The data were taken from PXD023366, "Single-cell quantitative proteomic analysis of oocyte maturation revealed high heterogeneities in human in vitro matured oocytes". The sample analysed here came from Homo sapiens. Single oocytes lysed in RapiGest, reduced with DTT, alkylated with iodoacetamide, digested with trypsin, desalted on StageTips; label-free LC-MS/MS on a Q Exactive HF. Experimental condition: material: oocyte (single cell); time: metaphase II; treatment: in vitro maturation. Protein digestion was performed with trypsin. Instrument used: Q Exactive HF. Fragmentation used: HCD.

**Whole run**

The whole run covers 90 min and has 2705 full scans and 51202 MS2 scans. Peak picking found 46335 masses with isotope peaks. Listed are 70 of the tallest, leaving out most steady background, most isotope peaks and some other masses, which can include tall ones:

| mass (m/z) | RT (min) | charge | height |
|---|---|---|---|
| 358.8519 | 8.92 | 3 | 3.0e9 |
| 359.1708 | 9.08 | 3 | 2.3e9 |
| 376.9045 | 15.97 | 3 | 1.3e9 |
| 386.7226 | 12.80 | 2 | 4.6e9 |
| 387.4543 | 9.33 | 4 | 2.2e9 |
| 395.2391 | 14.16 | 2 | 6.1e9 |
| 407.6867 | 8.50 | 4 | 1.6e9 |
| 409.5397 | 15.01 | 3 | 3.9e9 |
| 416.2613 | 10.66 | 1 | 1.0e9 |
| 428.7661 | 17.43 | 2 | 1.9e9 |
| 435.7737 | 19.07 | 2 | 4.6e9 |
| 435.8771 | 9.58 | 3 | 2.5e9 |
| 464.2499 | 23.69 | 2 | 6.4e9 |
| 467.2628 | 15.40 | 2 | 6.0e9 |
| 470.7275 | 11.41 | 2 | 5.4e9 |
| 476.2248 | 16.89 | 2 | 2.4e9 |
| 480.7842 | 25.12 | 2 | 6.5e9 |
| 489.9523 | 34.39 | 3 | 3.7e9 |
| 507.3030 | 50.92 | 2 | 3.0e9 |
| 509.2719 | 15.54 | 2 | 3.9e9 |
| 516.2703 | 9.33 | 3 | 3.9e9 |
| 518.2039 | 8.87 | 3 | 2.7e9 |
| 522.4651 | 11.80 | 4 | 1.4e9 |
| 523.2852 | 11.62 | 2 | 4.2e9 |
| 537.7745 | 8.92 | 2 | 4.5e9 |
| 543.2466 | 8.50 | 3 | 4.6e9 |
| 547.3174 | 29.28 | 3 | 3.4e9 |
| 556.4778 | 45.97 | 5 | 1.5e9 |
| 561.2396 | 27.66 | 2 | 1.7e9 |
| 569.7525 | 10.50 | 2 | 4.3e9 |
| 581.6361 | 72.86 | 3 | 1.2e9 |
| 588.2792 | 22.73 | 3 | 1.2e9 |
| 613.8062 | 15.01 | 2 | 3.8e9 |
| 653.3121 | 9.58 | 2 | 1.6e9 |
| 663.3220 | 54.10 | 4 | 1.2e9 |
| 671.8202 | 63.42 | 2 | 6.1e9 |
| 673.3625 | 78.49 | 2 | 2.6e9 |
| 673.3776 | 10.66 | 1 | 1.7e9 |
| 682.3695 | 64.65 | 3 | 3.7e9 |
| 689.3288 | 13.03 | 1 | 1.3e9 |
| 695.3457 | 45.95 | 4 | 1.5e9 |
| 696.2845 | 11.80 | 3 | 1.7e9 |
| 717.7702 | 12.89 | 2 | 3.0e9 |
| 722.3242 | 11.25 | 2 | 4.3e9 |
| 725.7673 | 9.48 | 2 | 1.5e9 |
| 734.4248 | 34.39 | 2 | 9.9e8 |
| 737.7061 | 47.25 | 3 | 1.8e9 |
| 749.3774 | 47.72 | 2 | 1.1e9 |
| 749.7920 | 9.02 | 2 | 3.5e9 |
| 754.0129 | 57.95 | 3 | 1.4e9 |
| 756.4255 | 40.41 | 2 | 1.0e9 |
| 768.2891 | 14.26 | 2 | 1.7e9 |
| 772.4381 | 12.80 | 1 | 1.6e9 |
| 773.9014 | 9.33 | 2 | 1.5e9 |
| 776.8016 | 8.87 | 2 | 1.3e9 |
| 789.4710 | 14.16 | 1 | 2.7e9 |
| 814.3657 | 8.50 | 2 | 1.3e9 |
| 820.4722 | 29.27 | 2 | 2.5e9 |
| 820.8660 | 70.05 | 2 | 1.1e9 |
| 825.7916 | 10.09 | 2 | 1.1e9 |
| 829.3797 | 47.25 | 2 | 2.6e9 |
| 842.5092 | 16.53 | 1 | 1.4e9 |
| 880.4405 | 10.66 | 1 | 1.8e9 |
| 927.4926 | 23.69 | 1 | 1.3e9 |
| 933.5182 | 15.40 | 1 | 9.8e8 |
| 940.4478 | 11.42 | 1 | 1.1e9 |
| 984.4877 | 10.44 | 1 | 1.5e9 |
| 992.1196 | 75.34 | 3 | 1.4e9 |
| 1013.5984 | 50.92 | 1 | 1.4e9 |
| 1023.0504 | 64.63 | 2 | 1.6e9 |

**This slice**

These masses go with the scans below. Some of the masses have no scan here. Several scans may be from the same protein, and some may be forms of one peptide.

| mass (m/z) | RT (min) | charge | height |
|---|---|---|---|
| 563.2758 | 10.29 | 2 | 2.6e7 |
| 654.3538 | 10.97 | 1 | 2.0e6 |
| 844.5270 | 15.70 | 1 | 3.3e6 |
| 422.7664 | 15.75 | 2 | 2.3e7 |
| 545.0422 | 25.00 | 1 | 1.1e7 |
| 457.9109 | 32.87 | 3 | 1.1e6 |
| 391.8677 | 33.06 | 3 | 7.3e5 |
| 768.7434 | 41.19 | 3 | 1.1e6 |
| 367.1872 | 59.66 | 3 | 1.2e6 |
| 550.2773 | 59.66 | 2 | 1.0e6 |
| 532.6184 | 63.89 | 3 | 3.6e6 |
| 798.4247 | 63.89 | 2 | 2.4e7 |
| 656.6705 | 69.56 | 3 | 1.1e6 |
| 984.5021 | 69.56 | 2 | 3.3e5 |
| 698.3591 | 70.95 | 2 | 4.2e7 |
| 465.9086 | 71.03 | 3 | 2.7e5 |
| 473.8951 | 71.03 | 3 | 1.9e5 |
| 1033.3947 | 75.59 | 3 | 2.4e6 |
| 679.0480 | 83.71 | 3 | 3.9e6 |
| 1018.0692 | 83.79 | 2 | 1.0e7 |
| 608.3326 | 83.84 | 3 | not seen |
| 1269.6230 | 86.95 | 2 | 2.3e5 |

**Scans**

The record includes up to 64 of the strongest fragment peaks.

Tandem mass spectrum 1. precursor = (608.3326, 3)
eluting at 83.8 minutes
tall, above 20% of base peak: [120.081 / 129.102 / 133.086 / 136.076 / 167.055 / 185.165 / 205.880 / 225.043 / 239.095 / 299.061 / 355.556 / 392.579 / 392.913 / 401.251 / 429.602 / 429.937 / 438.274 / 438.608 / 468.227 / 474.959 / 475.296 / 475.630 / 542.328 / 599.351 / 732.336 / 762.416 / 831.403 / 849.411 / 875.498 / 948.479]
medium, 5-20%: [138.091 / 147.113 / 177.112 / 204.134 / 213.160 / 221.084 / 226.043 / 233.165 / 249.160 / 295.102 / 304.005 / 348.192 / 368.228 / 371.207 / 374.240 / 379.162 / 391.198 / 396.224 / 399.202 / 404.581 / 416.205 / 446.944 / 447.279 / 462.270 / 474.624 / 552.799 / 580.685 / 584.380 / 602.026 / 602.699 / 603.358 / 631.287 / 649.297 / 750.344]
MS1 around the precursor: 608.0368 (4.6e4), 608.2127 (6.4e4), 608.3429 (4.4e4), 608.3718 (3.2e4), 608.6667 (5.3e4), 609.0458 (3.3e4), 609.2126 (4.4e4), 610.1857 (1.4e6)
Candidate sequences:
* PGPFSYTVVLYGPAGLGK, very high, 99%
Protein: NACHT, LRR and PYD domains-containing protein 2 (NLRP2, Q9NX02)
Annotation:
- y1, 147.113
- y2, 204.134
- y4, 374.240
- y6, 542.328
- y7, 599.351
- y8, 762.416
- y9, 875.498
- b4, 399.202
- b6, 649.297
- b7, 750.344
- b8, 849.411
- b9, 948.479
- y1-H2O, 129.102
- b5-H2O, 468.227
- b6-H2O, 631.287
- b7-H2O, 732.336
- b8-H2O, 831.403
- a4, 371.207
- internal-PAGLG, 396.224
- immonium F, 120.081
- immonium Y, 136.076

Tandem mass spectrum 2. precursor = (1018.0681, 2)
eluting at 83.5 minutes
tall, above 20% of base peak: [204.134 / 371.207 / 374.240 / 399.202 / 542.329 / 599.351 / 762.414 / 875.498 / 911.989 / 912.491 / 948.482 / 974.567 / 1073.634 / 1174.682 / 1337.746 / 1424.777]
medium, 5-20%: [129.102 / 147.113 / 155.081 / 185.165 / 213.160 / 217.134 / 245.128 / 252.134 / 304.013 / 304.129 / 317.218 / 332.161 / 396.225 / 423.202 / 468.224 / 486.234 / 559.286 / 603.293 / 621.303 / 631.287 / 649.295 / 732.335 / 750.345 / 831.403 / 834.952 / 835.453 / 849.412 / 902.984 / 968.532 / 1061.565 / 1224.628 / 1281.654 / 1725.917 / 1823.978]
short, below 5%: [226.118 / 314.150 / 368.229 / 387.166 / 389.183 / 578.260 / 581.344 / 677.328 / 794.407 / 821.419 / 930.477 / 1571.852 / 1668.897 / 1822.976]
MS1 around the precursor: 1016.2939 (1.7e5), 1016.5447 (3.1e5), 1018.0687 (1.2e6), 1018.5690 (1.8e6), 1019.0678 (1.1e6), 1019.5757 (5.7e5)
Compared with scan 1, this peptide measures about 212.15 Da heavier. Recurring here: that scan's y1, y2, y4, y6, y7, y8 and y9. Moved by the same mass: scan 1's b8 to 1061.565 (b10 here).
Candidate sequences:
* VLPGPFSYTVVLYGPAGLGK, very high, 99%
Protein: NACHT, LRR and PYD domains-containing protein 2 (NLRP2, Q9NX02)
Annotation:
- y1, 147.113
- y2, 204.134
- y3, 317.218
- y4, 374.240
- y6, 542.329
- y7, 599.351
- y8, 762.414
- y9, 875.498
- y10, 974.567
- y11, 1073.634
- y12, 1174.682
- y13, 1337.746
- y14, 1424.777
- y15, 1571.852
- y16, 1668.897
- y16 2+, 834.952
- y17, 1725.917
- y18, 1822.976
- y18 2+, 911.989
- y19 2+, 968.532
- b2, 213.160
- b10, 1061.565
- y1-H2O, 129.102
- y18-H2O 2+, 902.984
- a2, 185.165
- internal-PG, 155.081
- internal-PF-CO, 217.134
- internal-GPA, 226.118
- internal-PF, 245.128
- internal-PGP, 252.134
- internal-PFS-H2O, 314.150
- internal-PFS, 332.161
- internal-GPFS, 389.183
- internal-PAGLG, 396.225
- internal-PGPF, 399.202
- internal-PGPFS, 486.234
- internal-PGPFSY, 649.295
- y16 2+ isotope, 835.453
- y18 2+ isotope, 912.491
- y18 isotope, 1823.978

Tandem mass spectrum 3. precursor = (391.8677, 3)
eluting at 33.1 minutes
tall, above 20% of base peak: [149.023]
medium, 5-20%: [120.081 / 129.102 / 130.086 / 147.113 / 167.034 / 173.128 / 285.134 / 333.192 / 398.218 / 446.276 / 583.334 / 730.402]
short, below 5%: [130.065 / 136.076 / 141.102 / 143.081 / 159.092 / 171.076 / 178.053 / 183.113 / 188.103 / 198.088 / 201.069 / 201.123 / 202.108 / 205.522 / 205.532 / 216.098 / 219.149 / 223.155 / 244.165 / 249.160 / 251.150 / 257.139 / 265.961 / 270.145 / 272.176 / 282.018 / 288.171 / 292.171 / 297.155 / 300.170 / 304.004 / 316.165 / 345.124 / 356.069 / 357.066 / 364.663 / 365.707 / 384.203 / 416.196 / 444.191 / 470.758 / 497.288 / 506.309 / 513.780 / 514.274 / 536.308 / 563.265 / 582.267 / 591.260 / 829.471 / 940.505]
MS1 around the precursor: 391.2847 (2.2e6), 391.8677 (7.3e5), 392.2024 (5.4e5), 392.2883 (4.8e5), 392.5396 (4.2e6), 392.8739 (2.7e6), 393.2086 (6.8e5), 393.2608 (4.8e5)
Candidate sequences:
* M[Oxidation]NT[Dehydrated]VFHIWK, high, 85%
Protein: Protein NipSnap homolog 3A (NIPSNAP3A, Q9UFN0)
Annotation:
- y1, 147.113
- y2, 333.192
- y3, 446.276
- y4, 583.334
- y4 2+, 292.171
- y5, 730.402
- y5 2+, 365.707
- y6, 829.471
- y8 2+, 513.780
- b3, 345.124
- b4, 444.191
- b5, 591.260
- b6 2+, 364.663
- y1-H2O, 129.102
- y1-NH3, 130.086
- y2-NH3, 316.165
- b2-CH4SO, 198.088
- a4, 416.196
- a5, 563.265
- internal-NT[Dehydrated]V, 297.155
- internal-VFH, 384.203
- internal-FHI, 398.218
- internal-VFHI, 497.288
- immonium F, 120.081
- immonium W, 159.092

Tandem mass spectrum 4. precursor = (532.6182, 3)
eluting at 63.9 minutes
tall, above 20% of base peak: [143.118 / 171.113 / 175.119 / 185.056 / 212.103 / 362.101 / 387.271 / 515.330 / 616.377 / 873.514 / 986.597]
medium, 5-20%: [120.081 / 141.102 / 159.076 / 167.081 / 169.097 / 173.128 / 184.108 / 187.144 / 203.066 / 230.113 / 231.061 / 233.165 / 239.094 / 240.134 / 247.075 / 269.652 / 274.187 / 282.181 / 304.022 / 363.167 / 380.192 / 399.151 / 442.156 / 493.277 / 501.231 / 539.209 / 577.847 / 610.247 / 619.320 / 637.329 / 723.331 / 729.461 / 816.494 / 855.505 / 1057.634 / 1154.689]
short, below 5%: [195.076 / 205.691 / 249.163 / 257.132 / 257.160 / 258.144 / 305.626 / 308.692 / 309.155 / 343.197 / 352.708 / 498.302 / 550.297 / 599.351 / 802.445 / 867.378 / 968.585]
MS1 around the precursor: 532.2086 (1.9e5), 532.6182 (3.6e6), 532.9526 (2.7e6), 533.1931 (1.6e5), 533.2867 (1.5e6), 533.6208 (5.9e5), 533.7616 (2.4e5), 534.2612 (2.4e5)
Candidate sequences:
* DDPNPAIGSITQLVR, very high, 99%
Protein: NACHT, LRR and PYD domains-containing protein 9 (NLRP9, Q7RTR0)
Annotation:
- y1, 175.119
- y2, 274.187
- y3, 387.271
- y4, 515.330
- y5, 616.377
- y5 2+, 308.692
- y6, 729.461
- y7, 816.494
- y8, 873.514
- y9, 986.597
- y10, 1057.634
- y11, 1154.689
- y11 2+, 577.847
- b2, 231.061
- b4, 442.156
- b5, 539.209
- b6, 610.247
- b7, 723.331
- b9, 867.378
- y2-NH3, 257.160
- y4-NH3, 498.302
- y5-NH3, 599.351
- y8-H2O, 855.505
- y9-H2O, 968.585
- a2, 203.066
- internal-PA-CO, 141.102
- internal-IG-CO, 143.118
- internal-PA, 169.097
- internal-IG, 171.113
- internal-PN-CO, 184.108
- internal-PN, 212.103
- internal-TQ, 230.113
- internal-IGS-H2O, 240.134
- internal-IGS, 258.144
- internal-PAI, 282.181
- internal-PNP, 309.155
- internal-ITQ, 343.197
- internal-PNPA, 380.192
- internal-PNPAI, 493.277
- internal-PNPAIG, 550.297

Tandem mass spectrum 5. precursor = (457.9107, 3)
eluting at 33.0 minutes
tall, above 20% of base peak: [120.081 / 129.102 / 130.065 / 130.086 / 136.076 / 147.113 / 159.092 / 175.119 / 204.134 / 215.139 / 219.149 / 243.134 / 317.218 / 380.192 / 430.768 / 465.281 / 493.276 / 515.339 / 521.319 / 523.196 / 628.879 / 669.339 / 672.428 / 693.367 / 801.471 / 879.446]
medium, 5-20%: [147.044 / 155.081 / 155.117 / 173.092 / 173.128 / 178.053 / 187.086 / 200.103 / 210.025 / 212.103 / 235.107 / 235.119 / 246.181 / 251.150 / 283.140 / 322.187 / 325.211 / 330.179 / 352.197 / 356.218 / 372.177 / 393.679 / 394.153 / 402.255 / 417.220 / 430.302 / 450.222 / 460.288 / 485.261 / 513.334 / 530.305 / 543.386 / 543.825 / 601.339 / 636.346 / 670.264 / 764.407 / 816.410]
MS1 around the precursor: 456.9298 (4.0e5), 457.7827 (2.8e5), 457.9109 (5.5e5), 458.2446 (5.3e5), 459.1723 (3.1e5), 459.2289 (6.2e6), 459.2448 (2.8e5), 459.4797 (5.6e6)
Candidate sequences:
* PGGPALWGDAFKR, very high, 99%
Protein: Protein NipSnap homolog 3A (NIPSNAP3A, Q9UFN0)
Annotation:
- y1, 175.119
- y4, 521.319
- y5, 636.346
- y6, 693.367
- y7, 879.446
- b2, 155.081
- b3, 212.103
- b5, 380.192
- b6, 493.276
- a5, 352.197
- a6, 465.281
- internal-GGPA, 283.140
- immonium F, 120.081
- immonium W, 159.092

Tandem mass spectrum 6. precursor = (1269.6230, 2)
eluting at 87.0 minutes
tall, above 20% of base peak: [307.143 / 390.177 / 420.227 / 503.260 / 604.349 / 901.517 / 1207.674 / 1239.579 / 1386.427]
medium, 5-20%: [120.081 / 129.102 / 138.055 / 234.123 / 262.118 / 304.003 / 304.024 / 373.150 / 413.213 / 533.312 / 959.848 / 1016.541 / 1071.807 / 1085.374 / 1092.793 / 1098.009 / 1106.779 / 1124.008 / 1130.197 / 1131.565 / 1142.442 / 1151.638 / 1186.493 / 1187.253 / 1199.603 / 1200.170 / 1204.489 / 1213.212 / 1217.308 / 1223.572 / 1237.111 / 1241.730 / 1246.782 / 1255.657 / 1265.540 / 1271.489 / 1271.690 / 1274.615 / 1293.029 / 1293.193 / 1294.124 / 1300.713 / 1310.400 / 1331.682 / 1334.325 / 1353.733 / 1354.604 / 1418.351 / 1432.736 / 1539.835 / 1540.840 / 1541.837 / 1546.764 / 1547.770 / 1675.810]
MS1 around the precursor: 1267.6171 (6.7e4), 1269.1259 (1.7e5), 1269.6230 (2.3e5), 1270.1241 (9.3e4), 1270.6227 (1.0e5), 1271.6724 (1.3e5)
Candidate sequences:
* NFQILDMENTSLDDPSLAILC[Carbamidomethyl]K isolated at M+1, very high, 99%
Protein: NACHT, LRR and PYD domains-containing protein 9 (NLRP9, Q7RTR0)
Annotation:
- y2, 307.143
- y3, 420.227
- y4, 533.312
- y5, 604.349
- y8, 901.517
- y9, 1016.541
- y10, 1131.565
- y12, 1331.682
- y13, 1432.736
- y14, 1546.764
- y15, 1675.810
- b2, 262.118
- b3, 390.177
- b4, 503.260
- y1-H2O, 129.102
- b3-NH3, 373.150
- a2, 234.123
- immonium F, 120.081
- y14 isotope, 1547.770

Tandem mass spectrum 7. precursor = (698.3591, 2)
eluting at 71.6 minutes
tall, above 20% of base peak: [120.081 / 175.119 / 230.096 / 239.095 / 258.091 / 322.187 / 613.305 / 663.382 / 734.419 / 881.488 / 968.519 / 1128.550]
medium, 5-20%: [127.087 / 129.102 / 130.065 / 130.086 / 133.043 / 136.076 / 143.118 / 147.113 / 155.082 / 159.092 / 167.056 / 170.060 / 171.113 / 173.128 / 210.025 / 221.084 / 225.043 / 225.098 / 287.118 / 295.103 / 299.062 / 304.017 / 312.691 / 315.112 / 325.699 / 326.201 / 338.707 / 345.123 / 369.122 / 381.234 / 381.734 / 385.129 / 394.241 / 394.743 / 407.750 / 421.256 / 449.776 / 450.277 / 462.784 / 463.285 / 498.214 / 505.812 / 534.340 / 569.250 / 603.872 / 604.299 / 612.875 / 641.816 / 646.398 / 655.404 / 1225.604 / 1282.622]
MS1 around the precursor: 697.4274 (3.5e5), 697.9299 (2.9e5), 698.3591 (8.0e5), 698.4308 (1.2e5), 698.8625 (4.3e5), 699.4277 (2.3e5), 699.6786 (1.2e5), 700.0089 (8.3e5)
Candidate sequences:
* LGPC[Carbamidomethyl]SFAELVFR, very high, 99%
Protein: NACHT, LRR and PYD domains-containing protein 2 (NLRP2, Q9NX02)
Annotation:
- y1, 175.119
- y2, 322.187
- y3, 421.256
- y4, 534.340
- y5, 663.382
- y6, 734.419
- y7, 881.488
- y8, 968.519
- y9, 1128.550
- y10, 1225.604
- y10 2+, 613.305
- y11, 1282.622
- y11 2+, 641.816
- b2, 171.113
- y10-H2O 2+, 604.299
- a2, 143.118
- internal-GP-CO, 127.087
- internal-GP, 155.082
- internal-PC[Carbamidomethyl]-CO, 230.096
- internal-PC[Carbamidomethyl], 258.091
- internal-GPC[Carbamidomethyl], 315.112
- internal-PC[Carbamidomethyl]S, 345.123
- immonium F, 120.081
- immonium C(cam), 133.043

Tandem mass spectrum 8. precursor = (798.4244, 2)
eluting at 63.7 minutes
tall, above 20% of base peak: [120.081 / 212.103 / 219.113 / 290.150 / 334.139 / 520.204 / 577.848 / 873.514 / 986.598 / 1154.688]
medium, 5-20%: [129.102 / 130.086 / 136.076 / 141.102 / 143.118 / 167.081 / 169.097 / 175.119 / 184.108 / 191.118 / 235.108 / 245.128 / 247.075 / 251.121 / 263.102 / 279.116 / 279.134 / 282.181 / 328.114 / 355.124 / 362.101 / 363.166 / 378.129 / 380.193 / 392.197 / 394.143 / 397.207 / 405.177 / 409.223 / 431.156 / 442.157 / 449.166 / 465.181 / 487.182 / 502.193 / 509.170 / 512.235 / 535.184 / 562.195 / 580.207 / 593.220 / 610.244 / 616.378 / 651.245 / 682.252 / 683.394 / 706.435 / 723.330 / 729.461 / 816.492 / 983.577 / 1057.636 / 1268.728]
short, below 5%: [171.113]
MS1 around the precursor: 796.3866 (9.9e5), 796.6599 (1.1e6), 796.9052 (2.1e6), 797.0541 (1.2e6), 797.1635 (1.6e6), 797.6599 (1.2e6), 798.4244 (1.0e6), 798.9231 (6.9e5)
Same neutral mass as scan 4, in a different charge state and at about the same time. Shared peaks include scan 4's y5, y6, y7, y8, y9, y10, y11 and y11 2+.
Candidate sequences:
* DDPNPAIGSITQLVR, very high, 99%
Protein: NACHT, LRR and PYD domains-containing protein 9 (NLRP9, Q7RTR0)
Annotation:
- y1, 175.119
- y5, 616.378
- y6, 729.461
- y7, 816.492
- y8, 873.514
- y9, 986.598
- y10, 1057.636
- y11, 1154.688
- y11 2+, 577.848
- y12, 1268.728
- y13 2+, 683.394
- b3, 328.114
- b4, 442.157
- b6, 610.244
- b7, 723.330
- b6-NH3, 593.220
- internal-PAI, 282.181
- internal-PNPA, 380.193

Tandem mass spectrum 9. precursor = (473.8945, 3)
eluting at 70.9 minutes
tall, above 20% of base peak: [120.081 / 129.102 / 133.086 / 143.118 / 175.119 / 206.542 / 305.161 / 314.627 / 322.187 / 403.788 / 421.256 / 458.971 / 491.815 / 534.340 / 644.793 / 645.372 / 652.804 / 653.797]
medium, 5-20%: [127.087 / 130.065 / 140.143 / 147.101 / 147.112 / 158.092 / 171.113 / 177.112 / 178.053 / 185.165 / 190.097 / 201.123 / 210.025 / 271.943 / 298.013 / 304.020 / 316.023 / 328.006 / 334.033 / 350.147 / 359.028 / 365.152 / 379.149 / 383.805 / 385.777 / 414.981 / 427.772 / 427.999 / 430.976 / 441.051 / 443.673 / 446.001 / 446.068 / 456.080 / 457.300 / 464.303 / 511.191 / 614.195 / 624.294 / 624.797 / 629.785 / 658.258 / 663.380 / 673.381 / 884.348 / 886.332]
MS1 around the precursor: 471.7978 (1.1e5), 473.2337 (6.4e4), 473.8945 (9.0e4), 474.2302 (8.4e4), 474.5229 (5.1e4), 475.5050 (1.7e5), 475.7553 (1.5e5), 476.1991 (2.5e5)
Compared with scan 7, this peptide measures about 23.96 Da heavier. Recurring here: scan 7's b2, y1, y2, y3 and y4. Moved by the same mass, divided by the ion's charge: that scan's y11 2+ to 653.797.
Candidate sequences:
* LGPC[Carbamidomethyl]SFAELVFR with an aluminium ion in place of three protons (+23.958 Da); the site is not settled, high, 90%
Protein: NACHT, LRR and PYD domains-containing protein 2 (NLRP2, Q9NX02)
Annotation:
- y1, 175.119
- y2, 322.187
- y3, 421.256
- y4, 534.340
- y11 2+, 653.797
- b2, 171.113
- b8, 886.332
- y1-NH3, 158.092
- y2-NH3, 305.161
- y11-H2O 2+, 644.793
- a2, 143.118
- immonium F, 120.081

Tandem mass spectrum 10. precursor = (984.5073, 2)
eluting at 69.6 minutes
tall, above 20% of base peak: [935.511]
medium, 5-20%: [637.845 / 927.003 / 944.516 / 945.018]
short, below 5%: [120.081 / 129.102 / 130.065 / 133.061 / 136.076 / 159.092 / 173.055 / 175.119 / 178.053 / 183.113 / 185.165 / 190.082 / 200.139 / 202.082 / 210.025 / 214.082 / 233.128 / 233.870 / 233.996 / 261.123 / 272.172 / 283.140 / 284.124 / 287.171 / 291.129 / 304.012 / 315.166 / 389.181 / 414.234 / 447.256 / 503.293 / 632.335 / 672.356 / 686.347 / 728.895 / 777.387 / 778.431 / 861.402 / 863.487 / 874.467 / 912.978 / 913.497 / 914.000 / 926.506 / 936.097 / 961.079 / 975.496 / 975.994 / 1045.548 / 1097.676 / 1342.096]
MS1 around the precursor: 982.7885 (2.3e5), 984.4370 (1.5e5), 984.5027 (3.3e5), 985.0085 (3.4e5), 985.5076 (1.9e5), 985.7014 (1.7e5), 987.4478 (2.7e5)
Candidate sequences:
* SGGIVIS[Phospho]PFRLEELTNR, very high, 98%
Protein: Coiled-coil domain-containing protein 6 (CCDC6, Q16204)
Annotation:
- y1, 175.119
- y4, 503.293
- y5, 632.335
- y7, 874.467
- y10 2+, 637.845
- b3, 202.082
- b4, 315.166
- b5, 414.234
- y11-H3PO4 2+, 672.356
- y12-H3PO4 2+, 728.895
- y13-H3PO4 2+, 778.431
- y15-H3PO4 2+, 863.487
- a4, 287.171
- precursor-H3PO4 2+, 935.511
- precursor-H2O 2+, 975.496
- precursor-NH3 2+, 975.994
- immonium F, 120.081

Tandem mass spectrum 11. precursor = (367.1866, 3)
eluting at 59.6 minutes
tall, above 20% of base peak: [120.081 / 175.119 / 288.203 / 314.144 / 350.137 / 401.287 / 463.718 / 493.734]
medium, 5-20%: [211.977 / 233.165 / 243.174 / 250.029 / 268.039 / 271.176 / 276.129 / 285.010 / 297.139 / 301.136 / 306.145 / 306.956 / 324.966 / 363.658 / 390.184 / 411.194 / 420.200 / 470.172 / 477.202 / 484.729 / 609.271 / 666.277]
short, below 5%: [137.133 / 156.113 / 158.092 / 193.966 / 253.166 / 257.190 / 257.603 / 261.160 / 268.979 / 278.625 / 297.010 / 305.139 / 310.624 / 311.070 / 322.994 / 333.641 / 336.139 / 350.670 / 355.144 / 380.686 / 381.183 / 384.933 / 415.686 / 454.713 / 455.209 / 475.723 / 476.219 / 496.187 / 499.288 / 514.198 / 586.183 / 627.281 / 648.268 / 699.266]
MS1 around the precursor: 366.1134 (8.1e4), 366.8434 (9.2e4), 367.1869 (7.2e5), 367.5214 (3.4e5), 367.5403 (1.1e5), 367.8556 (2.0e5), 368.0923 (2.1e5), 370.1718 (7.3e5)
Candidate sequences:
* LFLDGDILR and a calcium ion in place of two protons (+37.947 Da), position not fixed by the fragments, high, 90%
Protein: NACHT, LRR and PYD domains-containing protein 2 (NLRP2, Q9NX02) (or a close relative)
Annotation:
- y1, 175.119
- y2, 288.203
- y3, 401.287
- y5 2+, 306.145
- y6 2+, 363.658
- y7 2+, 420.200
- y8 2+, 493.734
- b2, 261.160
- b6, 699.266
- y1-NH3, 158.092
- y2-NH3, 271.176
- y5-H2O 2+, 297.139
- y6-NH3 2+, 355.144
- y7-H2O 2+, 411.194
- y8-H2O 2+, 484.729
- a2, 233.165
- immonium F, 120.081

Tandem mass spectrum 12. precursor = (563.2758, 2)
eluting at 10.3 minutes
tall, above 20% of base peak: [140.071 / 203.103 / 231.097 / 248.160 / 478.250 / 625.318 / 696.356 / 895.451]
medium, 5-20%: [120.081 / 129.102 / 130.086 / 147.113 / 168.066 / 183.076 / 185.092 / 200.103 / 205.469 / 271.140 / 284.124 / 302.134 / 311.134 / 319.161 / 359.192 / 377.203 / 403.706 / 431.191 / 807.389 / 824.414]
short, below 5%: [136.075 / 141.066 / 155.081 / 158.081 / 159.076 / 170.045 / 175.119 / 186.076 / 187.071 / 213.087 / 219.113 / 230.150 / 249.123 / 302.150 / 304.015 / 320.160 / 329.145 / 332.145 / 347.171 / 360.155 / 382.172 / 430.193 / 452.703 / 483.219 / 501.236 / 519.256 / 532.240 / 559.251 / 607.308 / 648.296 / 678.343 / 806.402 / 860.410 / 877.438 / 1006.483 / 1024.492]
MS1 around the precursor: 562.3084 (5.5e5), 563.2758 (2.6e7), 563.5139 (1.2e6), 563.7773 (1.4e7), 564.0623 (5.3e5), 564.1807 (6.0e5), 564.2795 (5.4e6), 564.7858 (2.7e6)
Candidate sequences:
* TEAQAFTETK, very high, 99%
Protein: NACHT, LRR and PYD domains-containing protein 2 (NLRP2, Q9NX02)
Annotation:
- y1, 147.113
- y2, 248.160
- y3, 377.203
- y4, 478.250
- y5, 625.318
- y6, 696.356
- y7, 824.414
- y8, 895.451
- y9, 1024.492
- b2, 231.097
- b3, 302.134
- b4, 430.193
- b6, 648.296
- y1-H2O, 129.102
- y1-NH3, 130.086
- y2-H2O, 230.150
- y3-H2O, 359.192
- y5-H2O, 607.308
- y6-H2O, 678.343
- y7-H2O, 806.402
- y7-NH3, 807.389
- y7-H2O 2+, 403.706
- y8-H2O, 877.438
- y9-H2O, 1006.483
- b2-H2O, 213.087
- b3-H2O, 284.124
- b5-H2O, 483.219
- a2, 203.103
- internal-AQ, 200.103
- internal-AF, 219.113
- internal-FT, 249.123
- internal-AQA, 271.140
- internal-AFT-H2O, 302.150
- internal-EAQ-H2O, 311.134
- internal-AFT, 320.160
- internal-EAQ, 329.145
- internal-TET, 332.145
- internal-QAF, 347.171
- immonium F, 120.081

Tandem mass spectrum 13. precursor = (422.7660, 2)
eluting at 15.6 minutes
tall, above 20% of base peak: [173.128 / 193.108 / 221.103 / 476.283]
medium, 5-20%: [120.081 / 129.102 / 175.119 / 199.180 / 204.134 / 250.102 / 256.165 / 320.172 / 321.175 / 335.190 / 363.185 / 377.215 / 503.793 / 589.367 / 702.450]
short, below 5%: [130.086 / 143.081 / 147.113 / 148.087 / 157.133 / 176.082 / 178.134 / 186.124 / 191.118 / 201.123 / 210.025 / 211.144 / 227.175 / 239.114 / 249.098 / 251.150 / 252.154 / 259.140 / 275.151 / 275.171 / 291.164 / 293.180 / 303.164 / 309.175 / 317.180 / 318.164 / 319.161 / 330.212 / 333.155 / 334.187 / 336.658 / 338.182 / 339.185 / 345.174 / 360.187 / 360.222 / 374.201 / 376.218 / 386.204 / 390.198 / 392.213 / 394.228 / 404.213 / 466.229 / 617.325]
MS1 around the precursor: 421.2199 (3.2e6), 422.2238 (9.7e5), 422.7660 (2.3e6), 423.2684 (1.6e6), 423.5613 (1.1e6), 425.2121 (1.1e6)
Candidate sequences:
* AALLVTTR, very high, 99%
Protein: NACHT, LRR and PYD domains-containing protein 2 (NLRP2, Q9NX02) (or a close relative)
Annotation:
- y1, 175.119
- y3, 377.215
- y4, 476.283
- y5, 589.367
- y6, 702.450
- b2, 143.081
- b3, 256.165
- y2-NH3, 259.140
- y3-NH3, 360.187

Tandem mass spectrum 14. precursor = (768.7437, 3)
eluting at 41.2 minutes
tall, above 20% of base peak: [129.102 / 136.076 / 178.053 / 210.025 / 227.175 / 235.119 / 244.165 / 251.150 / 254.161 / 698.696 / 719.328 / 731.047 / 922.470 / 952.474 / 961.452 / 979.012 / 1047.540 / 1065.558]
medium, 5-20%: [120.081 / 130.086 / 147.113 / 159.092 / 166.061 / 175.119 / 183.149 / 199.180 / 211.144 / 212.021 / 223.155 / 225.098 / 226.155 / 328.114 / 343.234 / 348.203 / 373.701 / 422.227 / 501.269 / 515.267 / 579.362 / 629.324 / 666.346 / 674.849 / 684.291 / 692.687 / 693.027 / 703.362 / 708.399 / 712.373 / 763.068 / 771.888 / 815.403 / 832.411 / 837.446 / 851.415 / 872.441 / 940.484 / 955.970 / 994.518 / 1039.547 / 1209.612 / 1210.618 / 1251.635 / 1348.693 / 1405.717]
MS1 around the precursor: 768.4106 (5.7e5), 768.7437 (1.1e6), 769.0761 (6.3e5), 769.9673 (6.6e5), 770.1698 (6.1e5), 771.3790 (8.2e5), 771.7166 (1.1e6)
Candidate sequences:
* IPHLTISHGPWIDEEYKIR, very high, 99%
Protein: NACHT, LRR and PYD domains-containing protein 9 (NLRP9, Q7RTR0)
Annotation:
- y1, 175.119
- y4, 579.362
- y5, 708.399
- y6, 837.446
- y7, 952.474
- y8, 1065.558
- y9, 1251.635
- y10, 1348.693
- y10 2+, 674.849
- y11, 1405.717
- y11 2+, 703.362
- y12 2+, 771.888
- y13 2+, 815.403
- y15 2+, 922.470
- y16 2+, 979.012
- y17 2+, 1047.540
- y17 3+, 698.696
- y18 3+, 731.047
- b2, 211.144
- b3, 348.203
- a2, 183.149
- precursor-NH3 3+, 763.068
- immonium Y, 136.076
- immonium W, 159.092

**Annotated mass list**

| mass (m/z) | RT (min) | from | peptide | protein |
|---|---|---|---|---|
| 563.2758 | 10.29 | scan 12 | TEAQAFTETK | NLRP2 |
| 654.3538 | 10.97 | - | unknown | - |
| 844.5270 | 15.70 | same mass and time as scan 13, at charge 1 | AALLVTTR | NLRP2 (or a close relative) |
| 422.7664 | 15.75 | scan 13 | AALLVTTR | NLRP2 (or a close relative) |
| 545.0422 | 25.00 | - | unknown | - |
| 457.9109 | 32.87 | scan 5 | PGGPALWGDAFKR | NIPSNAP3A |
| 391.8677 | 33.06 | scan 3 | M[Oxidation]NT[Dehydrated]VFHIWK | NIPSNAP3A |
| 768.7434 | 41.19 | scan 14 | IPHLTISHGPWIDEEYKIR | NLRP9 |
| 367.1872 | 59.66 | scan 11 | LFLDGDILR, carrying a calcium ion in place of two protons (+37.947 Da) at an undetermined site | NLRP2 (or a close relative) |
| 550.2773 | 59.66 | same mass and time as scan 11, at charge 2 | LFLDGDILR with a calcium ion in place of two protons (+37.947 Da) (unlocalised) | NLRP2 (or a close relative) |
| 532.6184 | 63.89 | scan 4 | DDPNPAIGSITQLVR | NLRP9 |
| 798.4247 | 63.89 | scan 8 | DDPNPAIGSITQLVR | NLRP9 |
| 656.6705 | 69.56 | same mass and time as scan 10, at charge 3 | SGGIVIS[Phospho]PFRLEELTNR | CCDC6 |
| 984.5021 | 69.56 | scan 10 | SGGIVIS[Phospho]PFRLEELTNR | CCDC6 |
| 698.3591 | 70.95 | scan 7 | LGPC[Carbamidomethyl]SFAELVFR | NLRP2 |
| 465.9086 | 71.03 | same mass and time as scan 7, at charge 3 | LGPC[Carbamidomethyl]SFAELVFR | NLRP2 |
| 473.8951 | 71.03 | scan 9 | LGPC[Carbamidomethyl]SFAELVFR and an aluminium ion in place of three protons (+23.958 Da), position not fixed by the fragments | NLRP2 |
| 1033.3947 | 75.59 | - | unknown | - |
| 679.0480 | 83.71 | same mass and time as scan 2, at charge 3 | VLPGPFSYTVVLYGPAGLGK | NLRP2 |
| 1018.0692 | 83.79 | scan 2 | VLPGPFSYTVVLYGPAGLGK | NLRP2 |
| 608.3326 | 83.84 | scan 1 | PGPFSYTVVLYGPAGLGK | NLRP2 |
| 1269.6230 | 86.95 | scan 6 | NFQILDMENTSLDDPSLAILC[Carbamidomethyl]K isolated at M+1 | NLRP9 |

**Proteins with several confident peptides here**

- Scans 1, 2, 7, 9, 11, 12 and 13: 6 peptides of NACHT, LRR and PYD domains-containing protein 2 (NLRP2, Q9NX02). These scans cover residues 129-138, 200-219, 253-264, 330-337 and 482-490 of its 1062 residues. 2 of the peptides could also come from a close relative.
- Scans 3 and 5: 2 peptides of Protein NipSnap homolog 3A (NIPSNAP3A, Q9UFN0). These scans cover residues 81-89 and 155-167 of its 247 residues.
- Scans 4, 6, 8 and 14: 3 peptides of NACHT, LRR and PYD domains-containing protein 9 (NLRP9, Q7RTR0). These scans cover residues 464-478, 631-652 and 969-987 of its 991 residues.